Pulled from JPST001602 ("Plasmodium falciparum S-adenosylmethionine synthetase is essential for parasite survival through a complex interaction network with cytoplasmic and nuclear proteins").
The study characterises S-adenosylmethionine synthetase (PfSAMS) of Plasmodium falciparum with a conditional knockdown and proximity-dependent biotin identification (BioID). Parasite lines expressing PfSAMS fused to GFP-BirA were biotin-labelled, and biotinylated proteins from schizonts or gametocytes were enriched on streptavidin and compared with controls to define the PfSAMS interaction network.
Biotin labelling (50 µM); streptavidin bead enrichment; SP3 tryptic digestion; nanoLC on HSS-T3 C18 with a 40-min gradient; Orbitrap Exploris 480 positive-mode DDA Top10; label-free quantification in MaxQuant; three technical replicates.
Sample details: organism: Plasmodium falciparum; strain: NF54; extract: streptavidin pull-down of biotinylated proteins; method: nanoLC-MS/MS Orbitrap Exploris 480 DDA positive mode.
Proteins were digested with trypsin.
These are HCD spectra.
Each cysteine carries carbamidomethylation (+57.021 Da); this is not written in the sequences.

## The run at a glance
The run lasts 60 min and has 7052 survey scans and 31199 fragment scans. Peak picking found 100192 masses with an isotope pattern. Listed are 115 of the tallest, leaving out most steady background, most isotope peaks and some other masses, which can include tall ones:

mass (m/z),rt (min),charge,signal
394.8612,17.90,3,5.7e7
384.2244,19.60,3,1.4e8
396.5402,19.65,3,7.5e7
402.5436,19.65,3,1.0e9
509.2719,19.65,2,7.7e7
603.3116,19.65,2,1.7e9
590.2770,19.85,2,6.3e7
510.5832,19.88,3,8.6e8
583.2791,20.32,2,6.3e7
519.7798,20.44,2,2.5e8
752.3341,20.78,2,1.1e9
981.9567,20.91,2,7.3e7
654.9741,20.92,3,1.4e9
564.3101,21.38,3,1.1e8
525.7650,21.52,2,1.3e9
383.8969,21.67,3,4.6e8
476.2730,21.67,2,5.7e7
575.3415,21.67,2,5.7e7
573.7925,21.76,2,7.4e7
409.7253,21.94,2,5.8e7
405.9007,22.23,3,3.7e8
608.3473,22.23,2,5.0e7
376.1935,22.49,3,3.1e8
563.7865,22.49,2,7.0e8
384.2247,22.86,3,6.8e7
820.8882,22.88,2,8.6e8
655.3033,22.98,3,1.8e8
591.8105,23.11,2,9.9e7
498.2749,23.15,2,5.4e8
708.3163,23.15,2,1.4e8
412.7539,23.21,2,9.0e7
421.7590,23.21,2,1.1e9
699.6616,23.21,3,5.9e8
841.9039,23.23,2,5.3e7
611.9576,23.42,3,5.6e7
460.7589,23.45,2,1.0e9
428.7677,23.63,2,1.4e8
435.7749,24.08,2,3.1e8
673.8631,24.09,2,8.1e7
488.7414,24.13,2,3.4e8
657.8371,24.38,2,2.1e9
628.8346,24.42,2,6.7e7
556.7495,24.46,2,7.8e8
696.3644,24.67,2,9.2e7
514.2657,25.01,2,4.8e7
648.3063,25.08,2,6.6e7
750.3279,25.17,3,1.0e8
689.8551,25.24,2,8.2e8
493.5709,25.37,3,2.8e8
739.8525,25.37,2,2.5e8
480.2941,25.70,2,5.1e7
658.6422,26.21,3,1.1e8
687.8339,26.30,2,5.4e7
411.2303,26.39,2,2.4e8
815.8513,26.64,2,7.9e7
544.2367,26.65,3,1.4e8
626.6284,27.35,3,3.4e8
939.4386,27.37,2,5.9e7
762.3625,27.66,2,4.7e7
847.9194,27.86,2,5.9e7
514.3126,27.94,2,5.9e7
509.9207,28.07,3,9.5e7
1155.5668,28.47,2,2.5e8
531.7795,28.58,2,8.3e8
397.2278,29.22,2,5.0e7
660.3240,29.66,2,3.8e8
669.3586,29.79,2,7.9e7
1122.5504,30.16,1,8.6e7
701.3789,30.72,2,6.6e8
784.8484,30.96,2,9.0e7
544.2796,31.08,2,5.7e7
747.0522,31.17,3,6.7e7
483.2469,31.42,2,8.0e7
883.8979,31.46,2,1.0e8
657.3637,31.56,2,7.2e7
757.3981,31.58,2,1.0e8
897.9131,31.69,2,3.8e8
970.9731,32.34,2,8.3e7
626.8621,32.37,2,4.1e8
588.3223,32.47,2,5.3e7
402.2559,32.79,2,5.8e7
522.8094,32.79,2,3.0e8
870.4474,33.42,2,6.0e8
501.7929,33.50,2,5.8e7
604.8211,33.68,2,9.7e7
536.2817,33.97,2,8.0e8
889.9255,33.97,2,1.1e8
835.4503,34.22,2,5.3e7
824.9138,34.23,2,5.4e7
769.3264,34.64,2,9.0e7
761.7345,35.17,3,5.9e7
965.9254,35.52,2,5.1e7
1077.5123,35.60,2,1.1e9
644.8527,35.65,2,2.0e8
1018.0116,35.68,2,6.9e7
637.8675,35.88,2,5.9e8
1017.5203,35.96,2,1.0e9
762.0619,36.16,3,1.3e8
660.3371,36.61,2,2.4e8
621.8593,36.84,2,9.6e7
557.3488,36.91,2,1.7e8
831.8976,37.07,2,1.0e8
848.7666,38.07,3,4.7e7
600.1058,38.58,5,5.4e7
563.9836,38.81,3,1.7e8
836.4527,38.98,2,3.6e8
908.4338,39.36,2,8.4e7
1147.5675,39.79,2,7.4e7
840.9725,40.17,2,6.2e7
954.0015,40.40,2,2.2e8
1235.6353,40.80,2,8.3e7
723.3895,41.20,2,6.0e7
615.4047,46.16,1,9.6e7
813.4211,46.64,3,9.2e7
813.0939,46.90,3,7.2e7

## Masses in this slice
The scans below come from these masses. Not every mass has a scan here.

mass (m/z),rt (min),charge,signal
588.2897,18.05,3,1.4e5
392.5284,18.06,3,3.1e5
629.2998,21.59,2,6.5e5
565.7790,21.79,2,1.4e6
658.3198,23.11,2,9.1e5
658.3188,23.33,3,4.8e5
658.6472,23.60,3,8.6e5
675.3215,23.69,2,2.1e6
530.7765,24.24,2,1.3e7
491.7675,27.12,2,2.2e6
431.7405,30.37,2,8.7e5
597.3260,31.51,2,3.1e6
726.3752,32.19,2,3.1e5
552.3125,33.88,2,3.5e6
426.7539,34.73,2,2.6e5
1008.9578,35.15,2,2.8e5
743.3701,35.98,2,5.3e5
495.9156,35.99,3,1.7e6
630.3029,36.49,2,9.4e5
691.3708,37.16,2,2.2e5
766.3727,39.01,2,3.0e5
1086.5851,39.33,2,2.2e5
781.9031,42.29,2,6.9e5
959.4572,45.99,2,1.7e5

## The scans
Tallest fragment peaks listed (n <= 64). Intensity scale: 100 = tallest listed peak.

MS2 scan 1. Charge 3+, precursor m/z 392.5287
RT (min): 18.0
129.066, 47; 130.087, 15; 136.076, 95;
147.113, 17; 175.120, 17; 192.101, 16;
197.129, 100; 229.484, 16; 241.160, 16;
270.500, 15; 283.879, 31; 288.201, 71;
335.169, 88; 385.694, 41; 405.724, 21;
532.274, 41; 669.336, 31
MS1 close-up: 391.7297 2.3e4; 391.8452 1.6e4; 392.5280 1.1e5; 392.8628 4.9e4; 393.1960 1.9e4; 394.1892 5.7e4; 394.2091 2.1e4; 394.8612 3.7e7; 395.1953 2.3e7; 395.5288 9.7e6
Explained peaks: y1 (175.120), y2 (288.201), y4 (532.274), y5 (669.336), y5++ (335.169), y6++ (385.694), immonium Y (136.076)
Leading candidate: EIYTHEDLR [secure, 99%]

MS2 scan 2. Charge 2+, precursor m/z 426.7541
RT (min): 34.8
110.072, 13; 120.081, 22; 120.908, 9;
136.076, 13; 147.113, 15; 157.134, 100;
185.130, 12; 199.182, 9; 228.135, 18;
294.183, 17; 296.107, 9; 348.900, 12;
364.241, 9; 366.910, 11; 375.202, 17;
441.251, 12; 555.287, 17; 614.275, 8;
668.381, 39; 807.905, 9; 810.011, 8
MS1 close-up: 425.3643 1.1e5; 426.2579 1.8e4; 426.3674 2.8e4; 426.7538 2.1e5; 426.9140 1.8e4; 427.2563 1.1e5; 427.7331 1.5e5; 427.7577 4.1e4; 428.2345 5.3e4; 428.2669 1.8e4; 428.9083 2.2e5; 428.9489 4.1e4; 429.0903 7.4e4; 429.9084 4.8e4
Explained peaks: y1 (147.113), y2 (294.183), y3 (441.251), y5 (668.381), b2 (185.130), a2 (157.134), internal-IN (228.135), internal-INF (375.202), immonium F (120.081)
Leading candidate: AIINFFK [secure, 99%]

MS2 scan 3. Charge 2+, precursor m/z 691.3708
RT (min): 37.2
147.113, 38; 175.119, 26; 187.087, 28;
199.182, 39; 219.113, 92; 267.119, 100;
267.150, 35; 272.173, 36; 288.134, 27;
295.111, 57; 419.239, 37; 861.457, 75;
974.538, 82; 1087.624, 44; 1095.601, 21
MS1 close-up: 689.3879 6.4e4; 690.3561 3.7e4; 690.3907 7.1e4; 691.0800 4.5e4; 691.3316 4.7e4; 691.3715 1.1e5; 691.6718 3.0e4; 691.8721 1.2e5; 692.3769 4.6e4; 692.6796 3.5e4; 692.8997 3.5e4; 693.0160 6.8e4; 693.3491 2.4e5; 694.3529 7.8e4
Explained peaks: y1 (175.119), y2 (272.173), y3 (419.239), y7 (861.457), y8 (974.538), y9 (1087.624), b2 (295.111), a2 (267.119)
Leading candidate: YMLLNNTIFPR [secure, 99%]

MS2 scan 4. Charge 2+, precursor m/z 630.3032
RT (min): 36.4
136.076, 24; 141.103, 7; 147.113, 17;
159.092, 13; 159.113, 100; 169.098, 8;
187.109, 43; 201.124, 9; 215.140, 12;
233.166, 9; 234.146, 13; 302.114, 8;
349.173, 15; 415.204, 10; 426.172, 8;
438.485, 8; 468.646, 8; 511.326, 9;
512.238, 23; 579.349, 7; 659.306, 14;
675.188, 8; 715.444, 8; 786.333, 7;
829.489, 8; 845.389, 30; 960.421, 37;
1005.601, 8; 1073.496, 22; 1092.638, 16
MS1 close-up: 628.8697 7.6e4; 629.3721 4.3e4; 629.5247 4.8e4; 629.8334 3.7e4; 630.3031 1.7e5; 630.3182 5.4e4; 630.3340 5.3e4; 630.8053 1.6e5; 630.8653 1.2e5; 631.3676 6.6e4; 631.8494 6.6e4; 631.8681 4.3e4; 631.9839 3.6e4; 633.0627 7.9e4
Explained peaks: y1 (147.113), y2 (234.146), y3 (349.173), y4 (512.238), y5 (659.306), y6 (845.389), y7 (960.421), y8 (1073.496), b2 (187.109), b2-H2O (169.098), a2 (159.113), internal-DW (302.114), immonium Y (136.076), immonium W (159.092)
Leading candidate: SVIDWFYDSK [secure, 99%]

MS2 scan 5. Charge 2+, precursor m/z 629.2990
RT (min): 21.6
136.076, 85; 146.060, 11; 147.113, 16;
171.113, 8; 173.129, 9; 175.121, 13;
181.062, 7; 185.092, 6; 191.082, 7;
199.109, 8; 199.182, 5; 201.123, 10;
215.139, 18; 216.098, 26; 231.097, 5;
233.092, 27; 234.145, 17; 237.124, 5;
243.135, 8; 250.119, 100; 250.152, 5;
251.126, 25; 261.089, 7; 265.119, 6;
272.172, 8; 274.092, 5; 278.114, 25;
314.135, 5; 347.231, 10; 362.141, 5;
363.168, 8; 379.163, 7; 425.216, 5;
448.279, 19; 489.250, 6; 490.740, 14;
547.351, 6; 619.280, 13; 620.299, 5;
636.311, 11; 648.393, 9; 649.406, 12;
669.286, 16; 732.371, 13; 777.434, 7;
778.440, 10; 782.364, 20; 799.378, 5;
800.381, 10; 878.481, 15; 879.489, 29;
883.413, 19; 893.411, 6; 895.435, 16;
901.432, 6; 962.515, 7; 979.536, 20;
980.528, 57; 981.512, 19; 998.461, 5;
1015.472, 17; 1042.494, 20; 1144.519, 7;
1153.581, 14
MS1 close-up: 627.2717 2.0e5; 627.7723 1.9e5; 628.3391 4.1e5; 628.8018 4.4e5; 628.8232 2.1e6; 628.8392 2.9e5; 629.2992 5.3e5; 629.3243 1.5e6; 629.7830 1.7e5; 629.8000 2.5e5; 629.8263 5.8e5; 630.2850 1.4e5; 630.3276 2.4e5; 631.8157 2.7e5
Explained peaks: y1 (175.121), y5 (619.280), y6 (732.371), y7 (895.435), y8 (1042.494), b2 (216.098), b3 (363.168), prec-H2O++ (620.299), immonium Y (136.076)
Leading candidate: SQFYLNNSER [secure, 99%]
Looks chimeric with: NYTTETVTLSK, charge 2, m/z 628.82; its peaks: y1 (147.113), y2 (234.145), b2 (278.114), y3 (347.231), b3 (379.163), y4 (448.279), y5 (547.351), y6 (648.393), y7 (777.434), y8 (878.481), y9 (979.536)

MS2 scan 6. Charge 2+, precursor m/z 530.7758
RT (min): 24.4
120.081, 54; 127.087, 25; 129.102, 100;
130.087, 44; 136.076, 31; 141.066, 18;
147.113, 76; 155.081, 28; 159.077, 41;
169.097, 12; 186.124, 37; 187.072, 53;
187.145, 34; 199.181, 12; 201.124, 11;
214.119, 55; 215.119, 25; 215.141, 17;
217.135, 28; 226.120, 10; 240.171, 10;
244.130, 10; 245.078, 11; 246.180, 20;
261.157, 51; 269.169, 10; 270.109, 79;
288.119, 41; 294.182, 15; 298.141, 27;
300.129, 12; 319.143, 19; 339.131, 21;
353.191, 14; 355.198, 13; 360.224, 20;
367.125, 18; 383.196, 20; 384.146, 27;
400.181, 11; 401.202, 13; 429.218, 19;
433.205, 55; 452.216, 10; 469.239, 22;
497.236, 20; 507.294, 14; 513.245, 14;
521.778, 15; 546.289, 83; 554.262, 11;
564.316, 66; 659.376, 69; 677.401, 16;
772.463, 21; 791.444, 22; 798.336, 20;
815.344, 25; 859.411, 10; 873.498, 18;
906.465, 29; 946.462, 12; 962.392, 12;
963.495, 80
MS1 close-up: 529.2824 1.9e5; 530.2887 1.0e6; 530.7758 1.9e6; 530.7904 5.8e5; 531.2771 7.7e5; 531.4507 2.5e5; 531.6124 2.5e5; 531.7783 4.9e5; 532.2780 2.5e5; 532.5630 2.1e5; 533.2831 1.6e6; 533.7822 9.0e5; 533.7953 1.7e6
Explained peaks: y1 (147.113), y2 (246.180), y3 (360.224), y4 (507.294), y5 (564.316), y6 (677.401), y7 (791.444), y8 (906.465), y9 (963.495), b2 (155.081), b3 (270.109), b5 (497.236), b6 (554.262), y1-H2O (129.102), y1-NH3 (130.087), y9-NH3 (946.462), b4-NH3 (367.125), b8-NH3 (798.336), a2 (127.087), a5 (469.239), prec-H2O++ (521.778), internal-GFN (319.143), internal-GDNI (400.181), immonium F (120.081)
Leading candidate: PGDNIGFNVK [secure, 99%]

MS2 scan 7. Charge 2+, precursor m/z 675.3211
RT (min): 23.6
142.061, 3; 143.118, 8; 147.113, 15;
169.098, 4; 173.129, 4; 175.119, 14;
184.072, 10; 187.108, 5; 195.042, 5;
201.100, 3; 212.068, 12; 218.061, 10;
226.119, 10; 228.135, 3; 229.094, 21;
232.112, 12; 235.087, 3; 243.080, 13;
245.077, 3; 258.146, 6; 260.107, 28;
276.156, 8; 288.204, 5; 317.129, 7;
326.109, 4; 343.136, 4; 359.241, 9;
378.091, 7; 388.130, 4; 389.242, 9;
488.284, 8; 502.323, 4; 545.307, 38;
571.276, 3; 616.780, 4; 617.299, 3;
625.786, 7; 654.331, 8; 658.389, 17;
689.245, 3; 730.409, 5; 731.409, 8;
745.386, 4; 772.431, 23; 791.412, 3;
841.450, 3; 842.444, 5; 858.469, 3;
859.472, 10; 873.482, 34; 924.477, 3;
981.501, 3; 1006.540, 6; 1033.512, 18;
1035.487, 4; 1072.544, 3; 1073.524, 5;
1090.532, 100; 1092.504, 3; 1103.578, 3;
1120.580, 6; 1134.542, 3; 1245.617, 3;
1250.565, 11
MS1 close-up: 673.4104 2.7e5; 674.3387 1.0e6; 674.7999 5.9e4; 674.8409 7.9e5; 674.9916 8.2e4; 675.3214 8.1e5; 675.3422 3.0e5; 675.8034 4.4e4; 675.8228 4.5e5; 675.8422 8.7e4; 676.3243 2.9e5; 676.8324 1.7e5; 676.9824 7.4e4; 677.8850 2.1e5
Explained peaks: y1 (175.119), y2 (288.204), y3 (359.241), y4 (488.284), y5 (545.307), y6 (658.389), y7 (772.431), y8 (873.482), y9 (1033.512), y10 (1090.532), y11 (1250.565), y11++ (625.786), b2 (260.107), b3 (317.129), y11-H2O++ (616.780), a2 (232.112), internal-CG (218.061), internal-NL (228.135), internal-CGC (378.091)
Leading candidate: VCGCTNLGEALR [secure, 99%]

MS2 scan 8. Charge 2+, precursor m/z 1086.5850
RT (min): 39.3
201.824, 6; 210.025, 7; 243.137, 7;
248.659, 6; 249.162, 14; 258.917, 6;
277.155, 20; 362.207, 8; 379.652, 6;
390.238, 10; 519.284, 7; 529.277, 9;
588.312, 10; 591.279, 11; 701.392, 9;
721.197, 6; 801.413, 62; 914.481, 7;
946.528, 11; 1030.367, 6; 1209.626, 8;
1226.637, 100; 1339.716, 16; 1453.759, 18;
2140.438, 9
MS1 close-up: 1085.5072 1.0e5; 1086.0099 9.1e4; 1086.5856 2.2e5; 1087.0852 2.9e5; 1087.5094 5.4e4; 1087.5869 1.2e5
Explained peaks: y3 (362.207), y5 (591.279), y7 (801.413), y8 (914.481), y11 (1226.637), y12 (1339.716), y13 (1453.759), b2 (277.155), b3 (390.238), b4 (519.284), b8 (946.528), y11-NH3 (1209.626), b5-H2O (588.312), b6-H2O (701.392), a2 (249.162)
Leading candidate: YLIESINLPTNLPLNDSQK [secure, 99%]

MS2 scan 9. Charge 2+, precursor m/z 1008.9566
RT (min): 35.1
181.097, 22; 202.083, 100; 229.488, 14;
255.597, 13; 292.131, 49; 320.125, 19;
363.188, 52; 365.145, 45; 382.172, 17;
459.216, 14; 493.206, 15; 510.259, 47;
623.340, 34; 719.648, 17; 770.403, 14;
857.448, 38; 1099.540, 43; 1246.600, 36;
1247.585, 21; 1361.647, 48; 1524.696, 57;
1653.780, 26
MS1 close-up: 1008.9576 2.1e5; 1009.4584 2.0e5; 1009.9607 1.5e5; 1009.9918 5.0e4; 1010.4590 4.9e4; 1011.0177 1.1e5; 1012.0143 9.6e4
Explained peaks: y3 (363.188), y4 (510.259), y5 (623.340), y6 (770.403), y7 (857.448), y9 (1099.540), y10 (1246.600), y11 (1361.647), y12 (1524.696), b2 (202.083), b3 (365.145), b4 (493.206), internal-YQ (292.131)
Leading candidate: SNYQYDFNQSFLFSEK [secure, 99%]

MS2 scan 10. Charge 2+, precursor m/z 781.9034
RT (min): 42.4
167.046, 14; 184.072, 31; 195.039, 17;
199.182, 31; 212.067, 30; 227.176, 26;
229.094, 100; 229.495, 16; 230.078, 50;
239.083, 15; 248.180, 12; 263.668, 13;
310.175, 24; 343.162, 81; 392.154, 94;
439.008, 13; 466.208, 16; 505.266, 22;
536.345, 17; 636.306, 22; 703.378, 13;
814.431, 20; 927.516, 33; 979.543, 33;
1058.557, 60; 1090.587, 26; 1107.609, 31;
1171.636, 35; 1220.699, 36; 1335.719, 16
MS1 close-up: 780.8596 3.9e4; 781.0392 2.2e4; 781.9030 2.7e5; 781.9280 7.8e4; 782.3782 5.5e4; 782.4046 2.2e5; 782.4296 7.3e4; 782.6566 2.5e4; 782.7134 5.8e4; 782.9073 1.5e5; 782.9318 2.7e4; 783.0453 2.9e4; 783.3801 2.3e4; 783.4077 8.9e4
Explained peaks: y2 (310.175), y4 (536.345), y6 (814.431), y7 (927.516), y8 (1058.557), y9 (1171.636), b2 (229.094), b3 (392.154), b2-NH3 (212.067), internal-LL-CO (199.182), internal-LL (227.176), internal-LYDL (505.266)
Leading candidate: NNYIMLYDLLYK [secure, 99%]

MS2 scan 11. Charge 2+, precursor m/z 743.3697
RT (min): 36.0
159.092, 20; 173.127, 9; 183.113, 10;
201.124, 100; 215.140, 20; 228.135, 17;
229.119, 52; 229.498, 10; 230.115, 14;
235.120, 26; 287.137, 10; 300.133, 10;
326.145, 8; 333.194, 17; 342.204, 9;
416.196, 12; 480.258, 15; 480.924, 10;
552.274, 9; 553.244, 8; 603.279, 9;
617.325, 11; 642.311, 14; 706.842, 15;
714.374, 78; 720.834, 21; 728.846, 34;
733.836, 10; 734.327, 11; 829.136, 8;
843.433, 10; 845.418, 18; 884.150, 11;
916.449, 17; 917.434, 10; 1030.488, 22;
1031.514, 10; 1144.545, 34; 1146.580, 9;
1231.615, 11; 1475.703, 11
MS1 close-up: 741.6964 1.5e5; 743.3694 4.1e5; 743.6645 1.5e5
Explained peaks: y2 (333.194), y3 (480.258), y4 (617.325), y5 (714.374), y6 (845.418), y7 (916.449), y8 (1030.488), y9 (1144.545), b2 (229.119), b3 (342.204), b5-H2O (552.274), a2 (201.124), internal-LN (228.135), internal-PH (235.120), internal-NNA (300.133), immonium W (159.092)
Leading candidate: DLLNNAMPHFWK [secure, 99%]

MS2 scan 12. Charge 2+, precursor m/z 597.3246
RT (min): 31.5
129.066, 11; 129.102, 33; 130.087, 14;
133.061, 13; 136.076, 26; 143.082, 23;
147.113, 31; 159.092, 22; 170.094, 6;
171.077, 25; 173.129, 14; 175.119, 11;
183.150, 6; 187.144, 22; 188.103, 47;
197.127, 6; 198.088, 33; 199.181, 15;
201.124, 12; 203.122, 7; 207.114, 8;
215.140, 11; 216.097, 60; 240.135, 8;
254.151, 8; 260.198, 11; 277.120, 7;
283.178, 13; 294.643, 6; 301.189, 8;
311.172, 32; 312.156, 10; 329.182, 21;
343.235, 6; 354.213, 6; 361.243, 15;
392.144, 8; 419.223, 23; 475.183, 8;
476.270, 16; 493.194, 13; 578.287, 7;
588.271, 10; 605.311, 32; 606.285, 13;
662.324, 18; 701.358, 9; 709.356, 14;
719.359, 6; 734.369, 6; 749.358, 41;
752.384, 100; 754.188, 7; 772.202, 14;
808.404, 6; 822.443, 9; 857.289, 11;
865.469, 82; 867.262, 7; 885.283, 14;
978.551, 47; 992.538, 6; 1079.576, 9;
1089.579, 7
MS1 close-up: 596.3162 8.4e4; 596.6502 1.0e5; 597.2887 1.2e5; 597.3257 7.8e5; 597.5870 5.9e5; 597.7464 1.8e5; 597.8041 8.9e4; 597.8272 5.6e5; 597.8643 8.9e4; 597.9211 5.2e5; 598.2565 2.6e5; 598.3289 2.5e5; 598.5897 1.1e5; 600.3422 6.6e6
Explained peaks: y1 (147.113), y2 (260.198), y3 (361.243), y4 (476.270), y5 (605.311), y6 (752.384), y7 (865.469), y8 (978.551), b2 (216.097), b3 (329.182), y1-H2O (129.102), y1-NH3 (130.087), y3-H2O (343.235), y5-NH3++ (294.643), y6-H2O (734.369), b2-H2O (198.088), b3-H2O (311.172), b3-NH3 (312.156), b6-NH3 (701.358), a2 (188.103), a3 (301.189), internal-TL-CO (187.144), internal-TL-H2O (197.127), internal-TL (215.140), internal-FE (277.120), internal-FED (392.144), internal-FEDT (493.194)
Leading candidate: NTLIFEDTIK [secure, 99%]

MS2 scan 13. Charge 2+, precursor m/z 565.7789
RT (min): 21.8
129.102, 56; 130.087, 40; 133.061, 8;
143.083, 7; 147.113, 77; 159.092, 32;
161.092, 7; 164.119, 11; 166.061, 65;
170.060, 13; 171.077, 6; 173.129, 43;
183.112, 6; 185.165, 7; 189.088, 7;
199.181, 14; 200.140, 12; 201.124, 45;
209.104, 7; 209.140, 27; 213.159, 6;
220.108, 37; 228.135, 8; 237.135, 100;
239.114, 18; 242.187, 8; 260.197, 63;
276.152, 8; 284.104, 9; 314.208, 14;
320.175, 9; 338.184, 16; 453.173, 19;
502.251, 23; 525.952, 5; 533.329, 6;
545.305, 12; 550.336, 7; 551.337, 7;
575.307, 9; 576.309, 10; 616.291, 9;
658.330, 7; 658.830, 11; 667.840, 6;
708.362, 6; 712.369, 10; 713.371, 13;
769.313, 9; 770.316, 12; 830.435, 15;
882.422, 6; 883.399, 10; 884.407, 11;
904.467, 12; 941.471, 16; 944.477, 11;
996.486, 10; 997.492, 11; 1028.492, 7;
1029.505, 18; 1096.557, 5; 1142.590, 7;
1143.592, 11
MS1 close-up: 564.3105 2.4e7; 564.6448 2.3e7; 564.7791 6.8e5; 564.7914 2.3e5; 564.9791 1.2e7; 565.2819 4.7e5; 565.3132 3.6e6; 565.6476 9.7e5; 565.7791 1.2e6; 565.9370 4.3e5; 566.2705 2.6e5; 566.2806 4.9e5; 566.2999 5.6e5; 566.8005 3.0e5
Explained peaks: y1 (147.113), y2 (276.152), y4 (502.251), y5 (616.291), y7 (830.435), y8 (944.477), y1-H2O (129.102), y1-NH3 (130.087), b2-NH3 (284.104), immonium W (159.092)
Leading candidate: WNTLNPEEK [secure, 99%]
Looks chimeric with: VHTVLISTQHAEDIK, charge 3, m/z 564.31; its peaks: b2 (237.135), y2 (260.197), b3 (338.184), b5 (550.336), y5 (575.307), y8 (941.471)

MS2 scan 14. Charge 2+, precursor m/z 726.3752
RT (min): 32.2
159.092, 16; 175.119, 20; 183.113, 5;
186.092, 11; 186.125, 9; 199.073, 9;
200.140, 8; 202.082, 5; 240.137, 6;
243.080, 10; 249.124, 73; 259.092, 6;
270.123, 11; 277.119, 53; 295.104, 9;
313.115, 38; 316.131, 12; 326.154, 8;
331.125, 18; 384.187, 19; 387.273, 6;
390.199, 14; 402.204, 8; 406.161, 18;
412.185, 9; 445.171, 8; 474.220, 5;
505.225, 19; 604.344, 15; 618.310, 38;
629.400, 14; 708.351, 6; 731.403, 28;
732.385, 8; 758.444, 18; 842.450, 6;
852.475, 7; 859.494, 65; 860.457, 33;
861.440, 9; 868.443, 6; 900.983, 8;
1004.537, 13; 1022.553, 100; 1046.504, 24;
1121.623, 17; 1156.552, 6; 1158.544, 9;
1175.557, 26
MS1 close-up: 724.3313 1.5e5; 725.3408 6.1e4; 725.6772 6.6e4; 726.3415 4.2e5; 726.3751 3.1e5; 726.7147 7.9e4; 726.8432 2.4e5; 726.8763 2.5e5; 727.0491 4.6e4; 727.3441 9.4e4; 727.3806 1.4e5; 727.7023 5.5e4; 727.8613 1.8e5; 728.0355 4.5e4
Explained peaks: y1 (175.119), y3 (387.273), y5 (629.400), y6 (758.444), y7 (859.494), y8 (1022.553), y9 (1121.623), b3 (331.125), y8-H2O (1004.537), b2-H2O (199.073), b3-H2O (313.115), b4-H2O (412.185)
Leading candidate: ESNVYTEIEVLR [secure, 99%]
Looks chimeric with: FEEWEILDNEK, charge 2, m/z 726.34; its peaks: b2 (277.119), y3 (390.199), b3 (406.161), y4 (505.225), y5 (618.310), y9 (1175.557)

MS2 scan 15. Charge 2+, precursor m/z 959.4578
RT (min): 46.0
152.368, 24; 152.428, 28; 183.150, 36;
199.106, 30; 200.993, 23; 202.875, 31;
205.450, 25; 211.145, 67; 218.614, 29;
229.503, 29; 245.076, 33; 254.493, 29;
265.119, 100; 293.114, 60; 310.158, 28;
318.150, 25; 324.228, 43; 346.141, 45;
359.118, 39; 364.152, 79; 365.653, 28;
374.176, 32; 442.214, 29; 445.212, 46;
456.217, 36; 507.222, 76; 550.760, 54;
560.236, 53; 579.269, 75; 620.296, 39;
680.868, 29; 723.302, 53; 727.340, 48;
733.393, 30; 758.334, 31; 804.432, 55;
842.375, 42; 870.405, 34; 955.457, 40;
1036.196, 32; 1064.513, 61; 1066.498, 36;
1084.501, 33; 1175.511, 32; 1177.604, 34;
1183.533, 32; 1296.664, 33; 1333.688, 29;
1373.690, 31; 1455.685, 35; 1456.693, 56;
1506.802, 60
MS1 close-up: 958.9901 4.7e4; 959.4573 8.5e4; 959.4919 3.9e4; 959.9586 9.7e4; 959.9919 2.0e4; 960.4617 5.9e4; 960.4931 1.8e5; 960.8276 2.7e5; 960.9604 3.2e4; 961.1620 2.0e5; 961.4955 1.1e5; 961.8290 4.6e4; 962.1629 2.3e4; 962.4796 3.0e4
Explained peaks: y4 (507.222), y6 (733.393), y7 (804.432), y9 (1064.513), y10 (1177.604), y12 (1455.685), b2 (293.114), b3 (364.152), b3-H2O (346.141), b4-H2O (445.212), b5-H2O (560.236), b6-H2O (723.302), a2 (265.119), internal-LEM (374.176), y12 iso1 (1456.693)
Leading candidate: EYAVDYLEMALINMDK [secure, 99%]

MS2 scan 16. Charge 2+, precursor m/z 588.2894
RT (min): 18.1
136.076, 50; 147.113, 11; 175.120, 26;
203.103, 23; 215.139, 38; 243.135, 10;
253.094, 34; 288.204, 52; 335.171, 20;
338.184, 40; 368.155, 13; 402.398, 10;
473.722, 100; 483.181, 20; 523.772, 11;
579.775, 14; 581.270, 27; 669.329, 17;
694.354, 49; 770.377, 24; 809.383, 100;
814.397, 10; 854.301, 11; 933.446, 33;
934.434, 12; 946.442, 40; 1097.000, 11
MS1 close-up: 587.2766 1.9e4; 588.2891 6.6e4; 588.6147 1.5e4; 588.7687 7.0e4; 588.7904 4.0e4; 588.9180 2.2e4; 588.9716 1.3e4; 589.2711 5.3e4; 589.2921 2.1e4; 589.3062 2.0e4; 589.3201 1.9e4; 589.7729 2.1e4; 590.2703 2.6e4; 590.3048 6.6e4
Same neutral mass as scan 1, at another charge and at about the same time. Shared peaks include scan 1's y1, y2, y5 and y5++.
Explained peaks: y1 (175.120), y2 (288.204), y5 (669.329), y5++ (335.171), y6 (770.377), y7 (933.446), y8++ (523.772), b2 (243.135), a2 (215.139), prec-NH3++ (579.775), internal-THE (368.155), immonium Y (136.076)
Leading candidate: EIYTHEDLR [secure, 99%]

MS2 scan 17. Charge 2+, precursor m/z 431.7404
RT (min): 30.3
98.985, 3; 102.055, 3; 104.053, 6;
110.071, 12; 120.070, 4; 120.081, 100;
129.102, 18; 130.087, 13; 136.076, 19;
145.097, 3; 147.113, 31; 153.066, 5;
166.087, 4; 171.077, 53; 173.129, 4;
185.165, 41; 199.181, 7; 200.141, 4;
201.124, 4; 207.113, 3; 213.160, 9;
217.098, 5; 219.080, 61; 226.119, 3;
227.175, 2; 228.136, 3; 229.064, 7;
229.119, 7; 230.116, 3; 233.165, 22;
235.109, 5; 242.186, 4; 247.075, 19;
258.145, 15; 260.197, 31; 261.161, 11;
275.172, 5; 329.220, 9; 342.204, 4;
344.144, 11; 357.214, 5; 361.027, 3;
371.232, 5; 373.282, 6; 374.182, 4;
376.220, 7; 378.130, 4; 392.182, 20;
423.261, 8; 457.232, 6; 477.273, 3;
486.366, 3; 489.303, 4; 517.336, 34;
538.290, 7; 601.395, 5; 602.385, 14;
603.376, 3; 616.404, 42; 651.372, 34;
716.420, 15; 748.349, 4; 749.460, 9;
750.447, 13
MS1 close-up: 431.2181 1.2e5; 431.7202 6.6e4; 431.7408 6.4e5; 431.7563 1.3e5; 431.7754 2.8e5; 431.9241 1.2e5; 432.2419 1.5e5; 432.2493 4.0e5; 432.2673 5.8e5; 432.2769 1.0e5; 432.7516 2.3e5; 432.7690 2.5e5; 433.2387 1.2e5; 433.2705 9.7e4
Explained peaks: y1 (147.113), y2 (260.197), y3 (373.282), y5 (517.336), y6 (616.404), b2 (247.075), y1-H2O (129.102), y1-NH3 (130.087), y2-H2O (242.186), b2-H2O (229.064), a2 (219.080), internal-SGL (258.145), internal-VSGL (357.214), internal-SGLL (371.232), immonium M (104.053)
Leading candidate: DMVSGLLK [favoured, 80%]
Looks chimeric with: FDDLLIK, charge 2, m/z 432.25; its peaks: b3 (378.130), y4 (486.366), y5 (601.395), y6 (716.420)

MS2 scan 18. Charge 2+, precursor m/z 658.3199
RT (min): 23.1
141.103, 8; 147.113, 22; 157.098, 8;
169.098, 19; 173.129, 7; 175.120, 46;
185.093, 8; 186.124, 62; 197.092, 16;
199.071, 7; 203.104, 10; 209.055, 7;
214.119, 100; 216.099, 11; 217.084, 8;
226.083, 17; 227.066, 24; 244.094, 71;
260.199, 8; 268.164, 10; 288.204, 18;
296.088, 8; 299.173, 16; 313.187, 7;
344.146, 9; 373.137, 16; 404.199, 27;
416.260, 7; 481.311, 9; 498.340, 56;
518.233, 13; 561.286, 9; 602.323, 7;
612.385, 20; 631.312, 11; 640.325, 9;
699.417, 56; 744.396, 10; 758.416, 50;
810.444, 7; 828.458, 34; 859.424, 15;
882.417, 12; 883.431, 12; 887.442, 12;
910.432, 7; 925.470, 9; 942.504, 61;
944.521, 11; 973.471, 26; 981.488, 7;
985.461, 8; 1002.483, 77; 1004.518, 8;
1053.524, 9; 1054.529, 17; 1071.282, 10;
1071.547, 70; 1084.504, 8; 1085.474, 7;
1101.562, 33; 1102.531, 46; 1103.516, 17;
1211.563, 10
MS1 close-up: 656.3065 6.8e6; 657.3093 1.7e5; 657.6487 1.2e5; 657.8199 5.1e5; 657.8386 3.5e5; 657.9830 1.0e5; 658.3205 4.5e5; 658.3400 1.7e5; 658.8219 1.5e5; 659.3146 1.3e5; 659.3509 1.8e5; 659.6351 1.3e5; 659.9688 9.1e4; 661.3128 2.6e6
Explained peaks: y1 (175.120), y4 (518.233), y5 (631.312), y6 (744.396), y7 (859.424), y8 (973.471), y9 (1102.531), b2 (214.119), y9-H2O (1084.504), y9-NH3 (1085.474), b2-NH3 (197.092), a2 (186.124)
Leading candidate: NVENDLLNNDR [secure, 98%]
Looks chimeric with: DQENESNPLLR, charge 2, m/z 657.82; its peaks: b2 (244.094), y2 (288.204), b3 (373.137), y4 (498.340), y5 (612.385), y6 (699.417), y7 (828.458), y8 (942.504), y9 (1071.547)

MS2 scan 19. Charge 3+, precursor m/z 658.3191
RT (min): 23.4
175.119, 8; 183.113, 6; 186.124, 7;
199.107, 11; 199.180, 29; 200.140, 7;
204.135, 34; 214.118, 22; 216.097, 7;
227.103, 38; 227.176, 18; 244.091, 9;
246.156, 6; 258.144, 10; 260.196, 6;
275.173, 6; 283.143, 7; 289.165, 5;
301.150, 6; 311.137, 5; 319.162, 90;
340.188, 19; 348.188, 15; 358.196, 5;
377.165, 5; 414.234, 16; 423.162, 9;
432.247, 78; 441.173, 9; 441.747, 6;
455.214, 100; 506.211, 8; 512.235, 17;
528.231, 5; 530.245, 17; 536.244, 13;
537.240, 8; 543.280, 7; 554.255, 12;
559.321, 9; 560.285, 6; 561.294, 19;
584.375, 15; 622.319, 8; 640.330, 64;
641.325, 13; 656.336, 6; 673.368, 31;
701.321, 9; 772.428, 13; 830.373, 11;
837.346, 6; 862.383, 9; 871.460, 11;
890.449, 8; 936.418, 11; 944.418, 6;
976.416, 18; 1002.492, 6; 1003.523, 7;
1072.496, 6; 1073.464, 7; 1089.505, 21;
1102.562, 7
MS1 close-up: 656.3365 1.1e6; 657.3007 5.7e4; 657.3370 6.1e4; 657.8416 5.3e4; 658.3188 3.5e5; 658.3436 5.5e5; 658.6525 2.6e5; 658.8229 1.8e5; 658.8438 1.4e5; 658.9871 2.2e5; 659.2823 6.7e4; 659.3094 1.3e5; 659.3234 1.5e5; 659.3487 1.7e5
Explained peaks: y2 (275.173), y5 (559.321), y6 (673.368), y7 (772.428), b4 (441.173), b5 (554.255), b6 (701.321), b7 (830.373), b8 (944.418), b9 (1073.464), b9++ (537.240), y2-NH3 (258.144), y6-NH3 (656.336), b4-H2O (423.162), b5-H2O (536.244), b9-H2O++ (528.231)
Leading candidate: DSHTIFENEQVNGNIQK [secure, 99%]

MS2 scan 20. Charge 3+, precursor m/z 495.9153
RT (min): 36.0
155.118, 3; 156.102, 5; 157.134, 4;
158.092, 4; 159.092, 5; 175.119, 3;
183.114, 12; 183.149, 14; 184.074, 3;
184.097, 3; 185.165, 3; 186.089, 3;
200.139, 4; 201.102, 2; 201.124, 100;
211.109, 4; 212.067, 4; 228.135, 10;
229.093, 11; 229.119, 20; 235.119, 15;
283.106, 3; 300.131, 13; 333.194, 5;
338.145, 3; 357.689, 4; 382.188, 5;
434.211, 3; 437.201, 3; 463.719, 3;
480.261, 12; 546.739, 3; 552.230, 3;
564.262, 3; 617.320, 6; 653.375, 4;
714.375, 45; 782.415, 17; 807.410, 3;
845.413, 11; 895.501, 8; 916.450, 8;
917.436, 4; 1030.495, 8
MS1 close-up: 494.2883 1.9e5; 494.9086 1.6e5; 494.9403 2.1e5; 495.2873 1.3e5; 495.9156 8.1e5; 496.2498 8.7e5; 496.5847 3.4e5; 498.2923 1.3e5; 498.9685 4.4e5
The same neutral mass as scan 11, at another charge and at about the same time. The peaks in common include scan 11's b2, y2, y3, y4, y5, y6, y7 and y8.
Explained peaks: y2 (333.194), y3 (480.261), y4 (617.320), y5 (714.375), y5++ (357.689), y6 (845.413), y7 (916.450), y8 (1030.495), b2 (229.119), y9-NH3++ (564.262), b2-H2O (211.109), a2 (201.124), internal-NA-CO (158.092), internal-NA (186.089), internal-LN-CO (200.139), internal-LN (228.135), internal-NN (229.093), internal-PH (235.119), internal-NNA (300.131), internal-PHF (382.188), immonium W (159.092)
Leading candidate: DLLNNAMPHFWK [secure, 99%]

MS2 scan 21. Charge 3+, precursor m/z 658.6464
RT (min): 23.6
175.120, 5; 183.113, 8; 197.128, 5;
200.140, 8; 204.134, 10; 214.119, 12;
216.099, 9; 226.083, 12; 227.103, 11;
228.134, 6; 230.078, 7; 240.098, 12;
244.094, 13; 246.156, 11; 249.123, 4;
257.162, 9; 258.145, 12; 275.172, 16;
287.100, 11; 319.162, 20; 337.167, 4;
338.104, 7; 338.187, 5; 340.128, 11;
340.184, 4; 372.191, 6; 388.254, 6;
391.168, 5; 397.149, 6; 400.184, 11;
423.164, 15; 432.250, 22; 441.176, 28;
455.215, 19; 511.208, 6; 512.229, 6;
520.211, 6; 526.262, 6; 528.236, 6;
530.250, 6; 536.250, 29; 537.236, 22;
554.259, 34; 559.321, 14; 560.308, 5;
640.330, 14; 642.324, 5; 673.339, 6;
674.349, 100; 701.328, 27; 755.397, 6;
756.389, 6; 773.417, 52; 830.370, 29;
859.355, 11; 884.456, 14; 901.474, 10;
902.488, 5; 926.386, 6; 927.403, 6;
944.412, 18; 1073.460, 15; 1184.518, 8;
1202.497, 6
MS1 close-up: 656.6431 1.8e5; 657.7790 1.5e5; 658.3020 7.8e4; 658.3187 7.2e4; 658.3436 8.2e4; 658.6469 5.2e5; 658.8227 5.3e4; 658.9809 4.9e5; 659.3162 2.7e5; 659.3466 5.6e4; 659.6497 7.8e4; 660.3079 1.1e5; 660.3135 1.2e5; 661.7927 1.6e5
Relative to scan 19, this peptide measures about 0.98 Da heavier. Recurring here: scan 19's b5, b6, b7, b8, b9, b9++, y2 and y5. Moved by the same mass: that scan's y6 to 674.349, y7 to 773.417.
Explained peaks: y2 (275.172), y3 (388.254), y5 (559.321), y6 (674.349), y7 (773.417), y8 (901.474), b3 (340.128), b4 (441.176), b5 (554.259), b6 (701.328), b7 (830.370), b8 (944.412), b9 (1073.460), b9++ (537.236), y2-H2O (257.162), y2-NH3 (258.145), y7-NH3 (756.389), y8-NH3 (884.456), b4-H2O (423.164), b5-H2O (536.250), a5 (526.262), internal-QV-CO (200.140), internal-EN-CO (216.099), internal-EN-H2O (226.083), internal-QV (228.134), internal-EN (244.094), internal-N[+0.9840]GN (287.100), internal-QVN[+0.9840]G (400.184)
Leading candidate: DSHTIFENEQVN[+0.9840]GNIQK [probable, 85%]; or DSHTIFENEQVNGN[+0.9840]IQK [outside chance, 10%]
These differ only in where the modification sits.

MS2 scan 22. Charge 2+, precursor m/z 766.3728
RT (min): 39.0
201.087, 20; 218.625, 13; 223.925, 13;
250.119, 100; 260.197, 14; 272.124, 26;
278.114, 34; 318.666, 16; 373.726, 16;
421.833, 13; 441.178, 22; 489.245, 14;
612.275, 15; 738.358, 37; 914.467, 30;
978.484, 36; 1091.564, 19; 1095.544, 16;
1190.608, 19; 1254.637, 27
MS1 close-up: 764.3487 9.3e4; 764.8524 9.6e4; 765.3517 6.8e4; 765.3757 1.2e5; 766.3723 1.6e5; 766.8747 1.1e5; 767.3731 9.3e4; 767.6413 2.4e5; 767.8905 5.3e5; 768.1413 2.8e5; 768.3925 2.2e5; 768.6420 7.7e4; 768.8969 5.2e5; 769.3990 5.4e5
Explained peaks: y2 (260.197), y8 (978.484), y9 (1091.564), y10 (1254.637), b2 (278.114), b3 (441.178), a2 (250.119)
Leading candidate: NYYLDEIM[+15.9949]DVLK [probable, 90%]

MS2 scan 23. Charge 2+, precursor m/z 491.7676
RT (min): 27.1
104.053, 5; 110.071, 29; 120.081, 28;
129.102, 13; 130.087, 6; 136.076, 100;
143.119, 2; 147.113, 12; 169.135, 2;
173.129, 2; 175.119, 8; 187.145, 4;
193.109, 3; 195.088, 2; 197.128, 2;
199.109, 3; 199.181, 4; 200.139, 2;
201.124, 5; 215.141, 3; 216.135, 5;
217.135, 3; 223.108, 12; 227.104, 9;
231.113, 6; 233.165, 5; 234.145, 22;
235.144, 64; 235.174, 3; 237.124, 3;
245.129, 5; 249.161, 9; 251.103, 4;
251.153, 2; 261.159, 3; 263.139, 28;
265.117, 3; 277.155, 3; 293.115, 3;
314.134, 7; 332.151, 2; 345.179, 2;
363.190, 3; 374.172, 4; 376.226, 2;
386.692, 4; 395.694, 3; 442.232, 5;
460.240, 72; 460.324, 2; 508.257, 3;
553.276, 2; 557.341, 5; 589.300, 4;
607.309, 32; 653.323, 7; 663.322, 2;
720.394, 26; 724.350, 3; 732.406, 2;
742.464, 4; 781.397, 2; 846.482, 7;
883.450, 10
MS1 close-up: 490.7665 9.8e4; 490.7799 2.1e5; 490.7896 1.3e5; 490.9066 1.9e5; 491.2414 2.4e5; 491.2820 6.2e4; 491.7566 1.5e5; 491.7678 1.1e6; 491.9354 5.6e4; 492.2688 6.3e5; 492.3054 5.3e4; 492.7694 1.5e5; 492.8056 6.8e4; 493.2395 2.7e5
Explained peaks: y1 (147.113), y2 (234.145), y3 (363.190), y4 (460.240), y5 (607.309), y6 (720.394), y7 (883.450), y7++ (442.232), b2 (263.139), b3 (376.226), y1-H2O (129.102), y1-NH3 (130.087), y2-H2O (216.135), y3-H2O (345.179), y5-H2O (589.300), b2-H2O (245.129), a2 (235.144), internal-PE-CO (199.109), internal-PE (227.104), internal-IF-CO (233.165), internal-YI-CO (249.161), internal-IF (261.159), internal-YI (277.155), internal-PES (314.134), internal-FPE (374.172), immonium F (120.081), immonium Y (136.076)
Leading candidate: VYIFPESK [secure, 99%]

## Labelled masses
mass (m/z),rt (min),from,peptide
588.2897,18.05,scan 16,EIYTHEDLR
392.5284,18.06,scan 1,EIYTHEDLR
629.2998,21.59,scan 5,SQFYLNNSER
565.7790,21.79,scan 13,WNTLNPEEK
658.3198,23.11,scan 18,NVENDLLNNDR
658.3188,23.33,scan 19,DSHTIFENEQVNGNIQK
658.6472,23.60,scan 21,DSHTIFENEQVN[+0.9840]GNIQK (site uncertain)
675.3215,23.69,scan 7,VCGCTNLGEALR
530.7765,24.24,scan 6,PGDNIGFNVK
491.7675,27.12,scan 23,VYIFPESK
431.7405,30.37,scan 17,DMVSGLLK (uncertain)
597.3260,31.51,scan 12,NTLIFEDTIK
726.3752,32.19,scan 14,ESNVYTEIEVLR
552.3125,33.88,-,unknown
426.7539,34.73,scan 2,AIINFFK
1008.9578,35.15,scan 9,SNYQYDFNQSFLFSEK
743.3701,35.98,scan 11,DLLNNAMPHFWK
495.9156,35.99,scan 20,DLLNNAMPHFWK
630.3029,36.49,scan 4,SVIDWFYDSK
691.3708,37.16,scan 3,YMLLNNTIFPR
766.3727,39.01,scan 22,NYYLDEIM[+15.9949]DVLK
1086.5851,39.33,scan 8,YLIESINLPTNLPLNDSQK
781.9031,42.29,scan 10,NNYIMLYDLLYK
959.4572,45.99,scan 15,EYAVDYLEMALINMDK